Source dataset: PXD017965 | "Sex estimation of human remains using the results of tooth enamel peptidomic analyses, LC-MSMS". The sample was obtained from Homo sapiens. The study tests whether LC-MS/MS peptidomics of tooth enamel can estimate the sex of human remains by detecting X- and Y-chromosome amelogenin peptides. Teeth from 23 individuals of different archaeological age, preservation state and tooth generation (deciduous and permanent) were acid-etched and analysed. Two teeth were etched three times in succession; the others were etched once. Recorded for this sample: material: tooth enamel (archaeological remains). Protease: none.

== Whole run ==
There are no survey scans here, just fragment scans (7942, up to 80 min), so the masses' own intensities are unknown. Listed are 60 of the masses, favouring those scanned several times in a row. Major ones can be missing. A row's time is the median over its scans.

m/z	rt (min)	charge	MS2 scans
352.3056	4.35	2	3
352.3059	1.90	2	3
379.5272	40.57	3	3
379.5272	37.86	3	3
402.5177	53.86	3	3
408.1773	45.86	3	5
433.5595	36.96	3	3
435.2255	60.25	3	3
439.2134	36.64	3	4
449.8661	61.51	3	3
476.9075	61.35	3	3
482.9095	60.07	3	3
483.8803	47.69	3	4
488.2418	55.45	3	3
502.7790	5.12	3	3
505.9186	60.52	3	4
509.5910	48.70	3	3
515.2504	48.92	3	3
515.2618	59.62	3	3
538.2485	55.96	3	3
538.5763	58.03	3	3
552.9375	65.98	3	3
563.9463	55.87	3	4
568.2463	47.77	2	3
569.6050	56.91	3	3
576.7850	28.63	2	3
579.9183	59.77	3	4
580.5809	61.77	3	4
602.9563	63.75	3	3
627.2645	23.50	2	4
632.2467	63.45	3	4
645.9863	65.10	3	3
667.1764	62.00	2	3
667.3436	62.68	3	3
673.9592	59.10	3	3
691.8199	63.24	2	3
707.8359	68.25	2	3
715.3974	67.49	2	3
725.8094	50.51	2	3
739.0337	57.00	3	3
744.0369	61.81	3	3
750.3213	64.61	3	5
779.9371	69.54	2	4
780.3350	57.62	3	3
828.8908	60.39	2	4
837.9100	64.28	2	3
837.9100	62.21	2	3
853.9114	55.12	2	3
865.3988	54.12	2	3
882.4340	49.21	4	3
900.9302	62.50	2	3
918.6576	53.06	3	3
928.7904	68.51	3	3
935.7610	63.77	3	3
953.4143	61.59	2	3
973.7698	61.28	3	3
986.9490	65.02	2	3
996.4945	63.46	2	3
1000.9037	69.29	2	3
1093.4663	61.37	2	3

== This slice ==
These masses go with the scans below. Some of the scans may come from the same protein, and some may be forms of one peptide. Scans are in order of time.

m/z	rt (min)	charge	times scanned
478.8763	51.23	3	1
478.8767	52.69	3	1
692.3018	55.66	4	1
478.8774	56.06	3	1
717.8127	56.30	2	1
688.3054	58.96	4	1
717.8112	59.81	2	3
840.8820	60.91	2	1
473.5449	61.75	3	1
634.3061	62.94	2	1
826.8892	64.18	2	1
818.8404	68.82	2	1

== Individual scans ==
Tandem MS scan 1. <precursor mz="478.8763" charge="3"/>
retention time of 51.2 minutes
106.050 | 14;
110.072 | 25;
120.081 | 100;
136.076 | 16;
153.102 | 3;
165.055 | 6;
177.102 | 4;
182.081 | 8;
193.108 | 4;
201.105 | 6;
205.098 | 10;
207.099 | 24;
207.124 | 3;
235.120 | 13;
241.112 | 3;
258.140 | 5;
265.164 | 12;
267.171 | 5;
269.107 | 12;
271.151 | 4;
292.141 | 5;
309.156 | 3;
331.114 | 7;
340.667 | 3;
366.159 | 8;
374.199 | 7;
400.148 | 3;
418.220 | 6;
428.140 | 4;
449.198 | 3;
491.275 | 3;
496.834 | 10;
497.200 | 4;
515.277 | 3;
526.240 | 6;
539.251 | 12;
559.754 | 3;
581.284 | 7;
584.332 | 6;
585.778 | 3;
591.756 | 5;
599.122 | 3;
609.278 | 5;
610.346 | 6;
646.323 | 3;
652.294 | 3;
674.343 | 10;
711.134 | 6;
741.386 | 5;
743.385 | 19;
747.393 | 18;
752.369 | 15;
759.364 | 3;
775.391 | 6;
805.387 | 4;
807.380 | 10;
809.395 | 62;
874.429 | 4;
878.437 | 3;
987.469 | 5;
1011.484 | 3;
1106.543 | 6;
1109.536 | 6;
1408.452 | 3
Interpretation: MPMHMPRM[Oxidation]PGFS
ID confidence: 70%
Other possibilities: MPMHM[Oxidation]PRMPGFS (20%)
The fragments leave the site open.
Peak labels under the best match: 106.05 (y1), 110.07 (immonium H), 120.08 (immonium F), 201.11 (a2), 366.16 (int PMH), 400.15 (int MHM), 497.20 (b4), 591.76 (b10(2+)), 652.29 (y11(2+)), 743.39 (y7-CH4SO), 807.38 (y7), 874.43 (y8-CH4SO), 1011.48 (y9-CH4SO)

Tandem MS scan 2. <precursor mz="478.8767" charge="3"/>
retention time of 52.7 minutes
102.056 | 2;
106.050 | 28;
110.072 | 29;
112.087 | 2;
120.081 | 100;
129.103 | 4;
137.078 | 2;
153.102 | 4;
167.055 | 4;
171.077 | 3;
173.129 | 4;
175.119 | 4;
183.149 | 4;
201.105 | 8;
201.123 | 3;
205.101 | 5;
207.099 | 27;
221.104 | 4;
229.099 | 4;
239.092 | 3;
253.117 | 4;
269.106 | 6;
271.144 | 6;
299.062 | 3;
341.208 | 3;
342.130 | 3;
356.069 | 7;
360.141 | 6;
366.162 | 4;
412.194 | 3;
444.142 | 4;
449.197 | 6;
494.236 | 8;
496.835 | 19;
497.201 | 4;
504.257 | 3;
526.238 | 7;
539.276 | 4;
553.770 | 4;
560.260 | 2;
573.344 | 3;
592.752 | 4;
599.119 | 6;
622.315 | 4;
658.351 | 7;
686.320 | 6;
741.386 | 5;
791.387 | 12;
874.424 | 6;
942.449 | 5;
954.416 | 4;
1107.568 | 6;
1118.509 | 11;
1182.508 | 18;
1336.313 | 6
Interpretation: MPMHM[Oxidation]PRMPGFS
ID confidence: 98%
Peak labels: 106.05 (y1), 110.07 (immonium H), 112.09 (immonium R-NH3), 120.08 (immonium F), 201.11 (a2), 229.10 (b2), 253.12 (y2), 269.11 (int MH), 342.13 (b3-H2O), 360.14 (b3), 366.16 (int PMH), 449.20 (b7(2+)), 497.20 (b4), 539.28 (int PRMPG), 791.39 (y7), 874.42 (y8-CH4SO), 1118.51 (b10-CH4SO), 1182.51 (b10)

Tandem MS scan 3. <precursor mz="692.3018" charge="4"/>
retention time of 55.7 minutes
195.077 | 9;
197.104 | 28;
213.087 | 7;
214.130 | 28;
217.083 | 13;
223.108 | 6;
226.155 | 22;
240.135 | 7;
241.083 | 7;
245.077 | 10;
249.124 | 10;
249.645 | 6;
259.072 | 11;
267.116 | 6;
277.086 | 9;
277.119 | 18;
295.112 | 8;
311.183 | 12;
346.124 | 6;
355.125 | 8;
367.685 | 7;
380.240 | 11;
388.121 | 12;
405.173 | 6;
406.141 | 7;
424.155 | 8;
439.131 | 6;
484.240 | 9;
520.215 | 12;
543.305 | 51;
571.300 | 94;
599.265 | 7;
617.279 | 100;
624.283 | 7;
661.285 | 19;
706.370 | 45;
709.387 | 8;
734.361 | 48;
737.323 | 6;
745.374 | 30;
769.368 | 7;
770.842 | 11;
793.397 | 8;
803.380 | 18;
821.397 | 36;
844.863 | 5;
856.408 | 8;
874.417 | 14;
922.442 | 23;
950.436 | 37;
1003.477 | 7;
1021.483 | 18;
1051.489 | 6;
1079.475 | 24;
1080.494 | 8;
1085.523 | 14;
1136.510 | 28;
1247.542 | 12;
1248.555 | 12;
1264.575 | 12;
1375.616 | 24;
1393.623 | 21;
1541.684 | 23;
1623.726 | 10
Interpretation: GRPPYYSEEM[Oxidation]FEQDFEKPKEED
ID confidence: 99%
Peak labels: 197.10 (b2-NH3), 214.13 (b2), 217.08 (int SE), 226.16 (int KP), 245.08 (y2-H2O), 249.12 (int FE-CO), 259.07 (int EM[Oxidation]-H2O), 267.12 (int M[Oxidation]F-CO), 277.09 (int EM[Oxidation]), 277.12 (int FE), 295.11 (int M[Oxidation]F), 311.18 (b3), 346.12 (int SEE), 367.69 (b6(2+)), 406.14 (int EM[Oxidation]F-H2O), 424.16 (int EM[Oxidation]F), 484.24 (int PKEE), 543.31 (a5), 571.30 (b5), 599.27 (y5-H2O), 617.28 (y5), 706.37 (a6), 734.36 (b6), 745.37 (y6), 770.84 (y12(2+)), 793.40 (a7), 803.38 (b7-H2O), 821.40 (b7), 856.41 (y7-H2O), 874.42 (y7), 922.44 (a8), 950.44 (b8), 1003.48 (y8-H2O), 1021.48 (y8), 1051.49 (a9), 1079.48 (b9), 1136.51 (y9), 1247.54 (y10-NH3), 1248.56 (y10-NH3+i), 1264.58 (y10), 1375.62 (y11-H2O), 1393.62 (y11), 1623.73 (y13-CH4SO)

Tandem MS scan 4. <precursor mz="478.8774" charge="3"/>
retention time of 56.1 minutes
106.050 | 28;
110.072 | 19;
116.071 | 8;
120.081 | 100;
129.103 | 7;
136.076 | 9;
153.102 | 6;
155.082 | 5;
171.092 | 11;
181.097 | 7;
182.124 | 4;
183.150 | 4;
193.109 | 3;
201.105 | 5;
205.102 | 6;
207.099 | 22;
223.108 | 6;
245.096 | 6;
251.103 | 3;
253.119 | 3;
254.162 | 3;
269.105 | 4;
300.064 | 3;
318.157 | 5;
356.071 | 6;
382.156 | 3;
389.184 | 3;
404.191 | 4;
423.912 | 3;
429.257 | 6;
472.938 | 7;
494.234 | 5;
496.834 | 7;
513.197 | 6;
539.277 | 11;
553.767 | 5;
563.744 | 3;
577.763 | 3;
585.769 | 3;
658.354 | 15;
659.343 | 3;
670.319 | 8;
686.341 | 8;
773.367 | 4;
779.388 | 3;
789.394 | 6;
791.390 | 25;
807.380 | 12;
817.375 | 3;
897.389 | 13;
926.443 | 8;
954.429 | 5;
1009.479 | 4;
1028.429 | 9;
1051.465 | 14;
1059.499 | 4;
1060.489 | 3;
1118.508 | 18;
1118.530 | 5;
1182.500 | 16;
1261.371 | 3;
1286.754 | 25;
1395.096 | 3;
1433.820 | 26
Same precursor as scan 2, but 3 min later. A modification may sit on another residue here, which would move the fragments between the two sites. Shared peaks include that scan's b10, y1, y2 and y7.
Interpretation: M[Oxidation]PMHMPRMPGFS
ID confidence: 90%
Other possibilities: MPM[Oxidation]HMPRMPGFS (10%)
The fragments leave the site open.
Peak labels under the best match: 106.05 (y1), 110.07 (immonium H), 120.08 (immonium F), 181.10 (b2-CH4SO), 245.10 (b2), 253.12 (y2), 389.18 (y4-H2O), 513.20 (b4), 539.28 (int PRMPG), 686.34 (int PRMPGF), 773.37 (y7-H2O), 791.39 (y7), 897.39 (b7), 1028.43 (b8), 1059.50 (y9), 1118.51 (b10-CH4SO), 1182.50 (b10)

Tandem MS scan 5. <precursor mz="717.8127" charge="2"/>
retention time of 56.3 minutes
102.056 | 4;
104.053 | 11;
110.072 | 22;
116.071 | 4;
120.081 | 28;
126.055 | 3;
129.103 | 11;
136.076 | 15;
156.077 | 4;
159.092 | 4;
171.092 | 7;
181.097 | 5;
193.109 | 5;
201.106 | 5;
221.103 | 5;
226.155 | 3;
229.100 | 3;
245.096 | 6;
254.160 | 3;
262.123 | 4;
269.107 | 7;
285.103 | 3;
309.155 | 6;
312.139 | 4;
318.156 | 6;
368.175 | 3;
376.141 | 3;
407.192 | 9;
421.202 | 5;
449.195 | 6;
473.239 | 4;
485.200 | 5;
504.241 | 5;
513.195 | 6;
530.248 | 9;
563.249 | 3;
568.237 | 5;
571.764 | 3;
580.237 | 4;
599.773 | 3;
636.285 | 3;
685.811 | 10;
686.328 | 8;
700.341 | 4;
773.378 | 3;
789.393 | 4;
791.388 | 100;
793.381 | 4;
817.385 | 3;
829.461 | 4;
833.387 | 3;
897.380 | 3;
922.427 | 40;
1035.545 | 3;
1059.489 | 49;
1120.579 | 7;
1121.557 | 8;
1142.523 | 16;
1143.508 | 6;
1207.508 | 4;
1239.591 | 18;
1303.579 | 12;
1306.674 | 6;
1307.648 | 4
Same neutral mass as scan 4, at another charge and at about the same time. A modification may sit on another residue here, which would move the fragments between the two sites. The peaks in common include scan 4's b4, b7, y7 and y9.
Interpretation: MPM[Oxidation]HMPRMPGFS
ID confidence: 70%
Other possibilities: M[Oxidation]PMHMPRMPGFS (30%)
The fragments leave the site open.
Peak labels under the best match: 104.05 (immonium M), 110.07 (immonium H), 120.08 (immonium F), 201.11 (a2), 229.10 (b2), 245.10 (int PM[Oxidation]), 254.16 (int PR), 269.11 (int HM), 285.10 (int M[Oxidation]H), 312.14 (b3-CH4SO), 376.14 (b3), 407.19 (y4), 449.20 (b7(2+)), 485.20 (a4), 513.20 (b4), 530.25 (y9(2+)), 563.25 (b9(2+)), 580.24 (b5-CH4SO), 685.81 (p-CH4SO(2+)), 773.38 (y7-H2O), 791.39 (y7), 833.39 (b7-CH4SO), 897.38 (b7), 922.43 (y8), 1059.49 (y9), 1142.52 (y10-CH4SO), 1303.58 (y11)

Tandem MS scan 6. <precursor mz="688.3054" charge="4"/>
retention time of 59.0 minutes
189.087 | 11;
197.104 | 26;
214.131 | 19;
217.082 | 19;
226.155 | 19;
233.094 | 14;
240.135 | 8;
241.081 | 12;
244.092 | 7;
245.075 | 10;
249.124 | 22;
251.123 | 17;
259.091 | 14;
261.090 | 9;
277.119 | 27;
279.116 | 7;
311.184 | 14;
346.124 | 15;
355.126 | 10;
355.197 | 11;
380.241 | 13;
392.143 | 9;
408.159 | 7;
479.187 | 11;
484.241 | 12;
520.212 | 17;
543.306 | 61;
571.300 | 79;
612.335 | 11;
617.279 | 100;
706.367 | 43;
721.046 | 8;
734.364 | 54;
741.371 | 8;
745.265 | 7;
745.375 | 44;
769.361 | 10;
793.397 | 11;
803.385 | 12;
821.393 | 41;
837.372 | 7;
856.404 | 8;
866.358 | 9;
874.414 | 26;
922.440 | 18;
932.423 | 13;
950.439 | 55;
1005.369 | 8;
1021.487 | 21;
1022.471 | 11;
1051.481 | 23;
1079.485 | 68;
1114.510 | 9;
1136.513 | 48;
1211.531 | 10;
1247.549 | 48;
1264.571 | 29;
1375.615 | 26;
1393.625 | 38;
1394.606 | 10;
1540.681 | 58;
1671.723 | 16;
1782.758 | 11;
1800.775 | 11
Compared with scan 3, the neutral mass is about 15.99 Da lighter. Shared peaks include scan 3's b9, y5, y6, y7, y8, y9, y10 and y11.
Interpretation: GRPPYYSEEMFEQDFEKPKEED
ID confidence: 99%
Peak labels: 189.09 (int SE-CO), 197.10 (b2-NH3), 214.13 (b2), 217.08 (int SE), 226.16 (int KP), 233.09 (int EM-CO), 241.08 (int EE-H2O), 244.09 (int QD), 245.08 (y2-H2O), 249.12 (int FE-CO), 251.12 (int MF-CO), 259.09 (int EE), 261.09 (int EM), 277.12 (int FE), 279.12 (int MF), 311.18 (b3), 346.12 (int SEE), 355.20 (int EKP), 392.14 (int DFE), 408.16 (int EMF), 484.24 (int PKEE), 543.31 (a5), 571.30 (b5), 617.28 (y5), 706.37 (a6), 734.36 (b6), 745.38 (y6), 793.40 (a7), 803.39 (b7-H2O), 821.39 (b7), 856.40 (y7-H2O), 874.41 (y7), 922.44 (a8), 932.42 (b8-H2O), 950.44 (b8), 1021.49 (y8), 1051.48 (a9), 1079.49 (b9), 1136.51 (y9), 1247.55 (y10-NH3), 1264.57 (y10), 1375.62 (y11-H2O), 1393.63 (y11), 1540.68 (y12), 1671.72 (y13), 1782.76 (y14-H2O), 1800.78 (y14)

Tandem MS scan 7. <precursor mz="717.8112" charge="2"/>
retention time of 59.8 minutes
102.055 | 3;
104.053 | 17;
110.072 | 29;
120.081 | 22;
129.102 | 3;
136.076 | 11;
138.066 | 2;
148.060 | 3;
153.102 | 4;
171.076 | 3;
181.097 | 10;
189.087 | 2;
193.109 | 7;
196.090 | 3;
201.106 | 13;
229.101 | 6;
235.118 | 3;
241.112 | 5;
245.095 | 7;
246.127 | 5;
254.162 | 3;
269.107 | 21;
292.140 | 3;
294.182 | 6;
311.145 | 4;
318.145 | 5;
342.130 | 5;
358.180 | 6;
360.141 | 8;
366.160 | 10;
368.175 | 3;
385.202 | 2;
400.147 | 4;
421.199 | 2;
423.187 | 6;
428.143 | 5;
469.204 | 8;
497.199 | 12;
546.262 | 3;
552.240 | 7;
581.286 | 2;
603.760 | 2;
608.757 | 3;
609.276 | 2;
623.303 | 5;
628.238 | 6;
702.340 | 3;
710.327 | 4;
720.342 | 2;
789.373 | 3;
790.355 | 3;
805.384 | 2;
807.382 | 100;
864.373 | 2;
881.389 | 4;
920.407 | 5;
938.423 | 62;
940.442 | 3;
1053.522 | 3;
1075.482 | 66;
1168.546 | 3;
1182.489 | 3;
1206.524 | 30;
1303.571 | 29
Same neutral mass as scan 2, in a different charge state, but 7 min later. A modification may sit on another residue here, which would move the fragments between the two sites. The peaks in common include scan 2's b2, b3, b4 and b10.
Interpretation: MPMHMPRM[Oxidation]PGFS
ID confidence: 70%
Other possibilities: MPMHMPRMP[Oxidation]GFS (30%)
The fragments leave the site open.
Peak labels under the best match: 104.05 (immonium M), 110.07 (immonium H), 120.08 (immonium F), 201.11 (a2), 229.10 (b2), 241.11 (int MH-CO), 245.10 (int M[Oxidation]P), 254.16 (int PR), 269.11 (int MH), 342.13 (b3-H2O), 360.14 (b3), 366.16 (int PMH), 385.20 (int MPR), 400.15 (int MHM), 469.20 (a4), 497.20 (b4), 603.76 (y10(2+)), 628.24 (b5), 702.34 (int PRM[Oxidation]PGF), 710.33 (y6), 789.37 (y7-H2O), 790.36 (y7-NH3), 807.38 (y7), 864.37 (b7-NH3), 881.39 (b7), 920.41 (y8-H2O), 938.42 (y8), 1075.48 (y9), 1182.49 (b10), 1206.52 (y10), 1303.57 (y11)

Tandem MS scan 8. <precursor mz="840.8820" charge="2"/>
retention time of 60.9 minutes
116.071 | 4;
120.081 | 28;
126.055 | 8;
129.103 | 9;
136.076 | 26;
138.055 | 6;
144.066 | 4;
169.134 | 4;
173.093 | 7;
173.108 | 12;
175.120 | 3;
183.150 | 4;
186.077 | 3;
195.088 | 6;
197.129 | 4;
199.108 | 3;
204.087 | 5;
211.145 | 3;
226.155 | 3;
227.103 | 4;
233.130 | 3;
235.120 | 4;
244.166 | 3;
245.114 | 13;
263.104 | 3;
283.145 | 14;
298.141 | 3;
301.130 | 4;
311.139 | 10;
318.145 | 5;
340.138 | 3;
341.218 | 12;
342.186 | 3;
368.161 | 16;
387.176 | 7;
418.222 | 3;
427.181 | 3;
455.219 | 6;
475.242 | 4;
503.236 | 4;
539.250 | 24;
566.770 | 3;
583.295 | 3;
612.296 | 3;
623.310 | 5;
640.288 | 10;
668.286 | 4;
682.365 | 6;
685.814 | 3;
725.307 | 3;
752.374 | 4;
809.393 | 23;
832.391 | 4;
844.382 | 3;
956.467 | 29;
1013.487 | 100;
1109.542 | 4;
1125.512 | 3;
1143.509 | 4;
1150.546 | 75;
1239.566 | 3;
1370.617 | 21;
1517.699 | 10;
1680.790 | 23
Interpretation: YFGYHGFGGRPPYY
ID confidence: 99%
Peak labels: 120.08 (immonium F), 136.08 (immonium Y), 195.09 (int HG), 283.15 (a2), 301.13 (int YH), 311.14 (b2), 368.16 (b3), 418.22 (int FGGR), 539.25 (y4), 640.29 (a5), 668.29 (b5), 685.81 (y12(2+)), 725.31 (b6), 752.37 (y6), 809.39 (y7), 956.47 (y8), 1013.49 (y9), 1150.55 (y10), 1239.57 (b11), 1370.62 (y12), 1517.70 (y13)

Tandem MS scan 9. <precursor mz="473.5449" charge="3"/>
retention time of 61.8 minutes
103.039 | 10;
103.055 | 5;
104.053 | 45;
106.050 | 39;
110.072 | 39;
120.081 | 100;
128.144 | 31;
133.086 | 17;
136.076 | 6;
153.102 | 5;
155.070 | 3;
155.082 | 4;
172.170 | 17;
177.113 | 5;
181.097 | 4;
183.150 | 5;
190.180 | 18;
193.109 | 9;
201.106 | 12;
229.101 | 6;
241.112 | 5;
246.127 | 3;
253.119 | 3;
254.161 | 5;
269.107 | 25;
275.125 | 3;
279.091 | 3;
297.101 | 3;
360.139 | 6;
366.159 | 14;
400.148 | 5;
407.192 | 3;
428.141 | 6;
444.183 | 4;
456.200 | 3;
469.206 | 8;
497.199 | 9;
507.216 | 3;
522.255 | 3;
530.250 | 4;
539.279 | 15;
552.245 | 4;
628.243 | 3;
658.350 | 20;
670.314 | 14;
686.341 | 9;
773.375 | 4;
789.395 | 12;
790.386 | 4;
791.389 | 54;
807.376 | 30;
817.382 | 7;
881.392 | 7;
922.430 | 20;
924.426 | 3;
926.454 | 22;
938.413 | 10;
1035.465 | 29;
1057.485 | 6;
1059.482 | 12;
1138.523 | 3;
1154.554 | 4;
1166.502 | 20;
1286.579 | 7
Compared with scan 2, this peptide measures about 16.00 Da lighter. Recurring here: scan 2's b2, b3, b4, y1, y2 and y7. Shifted by that mass: that scan's b10 to 1166.50.
Interpretation: MPMHMPRMPGFS
ID confidence: 99%
Peak labels: 104.05 (immonium M), 106.05 (y1), 110.07 (immonium H), 120.08 (immonium F), 155.08 (int PG), 201.11 (a2), 229.10 (b2), 241.11 (int MH-CO), 253.12 (y2), 254.16 (int PR), 269.11 (int MH), 360.14 (b3), 366.16 (int PMH), 400.15 (int MHM), 407.19 (y4), 469.21 (a4), 497.20 (b4), 530.25 (y9(2+)), 539.28 (int PRMPG), 628.24 (b5), 686.34 (int PRMPGF), 773.38 (y7-H2O), 791.39 (y7), 881.39 (b7), 922.43 (y8), 1059.48 (y9), 1138.52 (a10), 1166.50 (b10)

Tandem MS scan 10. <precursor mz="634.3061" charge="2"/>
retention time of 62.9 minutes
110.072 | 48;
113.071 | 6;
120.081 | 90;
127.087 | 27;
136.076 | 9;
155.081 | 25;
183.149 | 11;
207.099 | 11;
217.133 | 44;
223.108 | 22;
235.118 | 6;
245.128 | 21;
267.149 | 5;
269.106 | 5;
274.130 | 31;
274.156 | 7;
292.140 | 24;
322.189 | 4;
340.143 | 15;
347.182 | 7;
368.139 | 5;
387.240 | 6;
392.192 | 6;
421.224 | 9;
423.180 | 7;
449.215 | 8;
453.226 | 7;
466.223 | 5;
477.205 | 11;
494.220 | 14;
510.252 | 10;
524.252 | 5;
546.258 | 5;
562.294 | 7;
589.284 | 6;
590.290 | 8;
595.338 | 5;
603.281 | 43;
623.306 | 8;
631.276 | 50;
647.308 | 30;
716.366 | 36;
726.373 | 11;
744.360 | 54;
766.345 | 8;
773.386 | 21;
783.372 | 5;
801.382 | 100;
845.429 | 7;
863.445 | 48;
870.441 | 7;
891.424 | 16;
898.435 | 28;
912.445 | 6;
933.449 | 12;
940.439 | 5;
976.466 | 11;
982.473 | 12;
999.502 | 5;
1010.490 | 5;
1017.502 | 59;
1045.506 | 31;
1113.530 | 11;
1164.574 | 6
Interpretation: GPHMAHLGPFFG
ID confidence: 99%
Peak labels: 110.07 (immonium H), 120.08 (immonium F), 127.09 (a2), 155.08 (b2), 217.13 (int PF-CO), 223.11 (y2), 235.12 (int PH), 245.13 (int PF), 269.11 (int HM), 274.13 (b3-H2O), 292.14 (b3), 322.19 (int AHL), 340.14 (int HMA), 392.19 (b8-H2O(2+)), 423.18 (b4), 453.23 (int MAHL), 466.22 (a5), 477.21 (int HMAH), 494.22 (b5), 524.25 (y5), 603.28 (a6), 631.28 (b6), 716.37 (a7), 744.36 (b7), 773.39 (a8), 783.37 (b8-H2O), 801.38 (b8), 845.43 (y8), 870.44 (a9), 898.44 (b9), 976.47 (y9), 1017.50 (a10), 1045.51 (b10), 1113.53 (y10)

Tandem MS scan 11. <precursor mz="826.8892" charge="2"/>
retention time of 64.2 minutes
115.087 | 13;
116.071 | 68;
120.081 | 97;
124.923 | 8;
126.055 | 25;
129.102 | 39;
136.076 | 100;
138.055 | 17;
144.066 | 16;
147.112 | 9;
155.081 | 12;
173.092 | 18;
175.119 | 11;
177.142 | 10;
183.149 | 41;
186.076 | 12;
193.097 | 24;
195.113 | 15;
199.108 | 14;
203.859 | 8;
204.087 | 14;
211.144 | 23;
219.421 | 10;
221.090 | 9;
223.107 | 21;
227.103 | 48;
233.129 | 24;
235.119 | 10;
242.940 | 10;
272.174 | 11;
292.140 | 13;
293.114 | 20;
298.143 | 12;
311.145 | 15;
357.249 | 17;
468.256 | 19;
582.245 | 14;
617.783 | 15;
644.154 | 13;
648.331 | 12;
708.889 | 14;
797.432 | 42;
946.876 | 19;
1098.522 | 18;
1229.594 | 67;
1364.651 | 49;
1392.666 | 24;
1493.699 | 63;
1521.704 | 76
Interpretation: unidentified

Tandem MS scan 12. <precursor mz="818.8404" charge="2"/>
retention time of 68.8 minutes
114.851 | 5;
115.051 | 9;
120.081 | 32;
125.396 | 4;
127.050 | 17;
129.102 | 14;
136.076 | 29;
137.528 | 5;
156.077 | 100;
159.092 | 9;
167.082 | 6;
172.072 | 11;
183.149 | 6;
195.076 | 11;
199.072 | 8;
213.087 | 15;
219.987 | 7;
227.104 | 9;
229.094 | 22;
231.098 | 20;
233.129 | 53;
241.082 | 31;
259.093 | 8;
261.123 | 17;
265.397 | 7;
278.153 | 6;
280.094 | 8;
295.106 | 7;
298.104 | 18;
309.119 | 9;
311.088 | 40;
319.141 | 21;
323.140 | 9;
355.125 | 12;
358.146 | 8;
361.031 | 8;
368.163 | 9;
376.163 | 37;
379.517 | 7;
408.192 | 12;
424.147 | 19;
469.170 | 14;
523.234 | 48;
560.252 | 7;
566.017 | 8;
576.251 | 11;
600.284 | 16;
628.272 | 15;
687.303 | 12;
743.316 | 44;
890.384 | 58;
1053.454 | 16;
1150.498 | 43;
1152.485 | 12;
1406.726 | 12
Interpretation: EEGGNPYFGYFGYH
ID confidence: 99%
Peak labels: 115.05 (int GG), 120.08 (immonium F), 136.08 (immonium Y), 156.08 (y1), 172.07 (int GN), 229.09 (int GGN), 231.10 (a2), 233.13 (int PY-CO), 241.08 (b2-H2O), 259.09 (b2), 261.12 (int PY), 298.10 (b3-H2O), 319.14 (y2), 355.13 (b4-H2O), 368.16 (int YFG), 376.16 (y3), 408.19 (int PYF), 469.17 (b5-H2O), 523.23 (y4), 743.32 (y6), 890.38 (y7), 1053.45 (y8), 1150.50 (y9)

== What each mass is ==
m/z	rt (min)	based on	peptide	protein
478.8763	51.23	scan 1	MPMHMPRM[Oxidation]PGFS (site uncertain)	ENAM
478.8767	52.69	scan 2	MPMHM[Oxidation]PRMPGFS	ENAM
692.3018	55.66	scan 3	GRPPYYSEEM[Oxidation]FEQDFEKPKEED	ENAM
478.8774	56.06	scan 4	M[Oxidation]PMHMPRMPGFS (site uncertain)	ENAM
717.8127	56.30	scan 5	MPM[Oxidation]HMPRMPGFS (site uncertain)	ENAM
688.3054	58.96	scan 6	GRPPYYSEEMFEQDFEKPKEED	ENAM
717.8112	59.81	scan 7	MPMHMPRM[Oxidation]PGFS (site uncertain)	ENAM
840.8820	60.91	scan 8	YFGYHGFGGRPPYY	ENAM
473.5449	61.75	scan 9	MPMHMPRMPGFS	ENAM
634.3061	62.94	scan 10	GPHMAHLGPFFG	ENAM
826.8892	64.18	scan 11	unknown	-
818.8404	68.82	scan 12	EEGGNPYFGYFGYH	ENAM

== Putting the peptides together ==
- Scans 1, 2, 3, 4, 5, 6, 7, 8, 9, 10 and 12: 5 peptides of Enamelin (ENAM, Q9NRM1). These scans cover residues 40-51, 68-79 and 193-231 of its 1142 residues.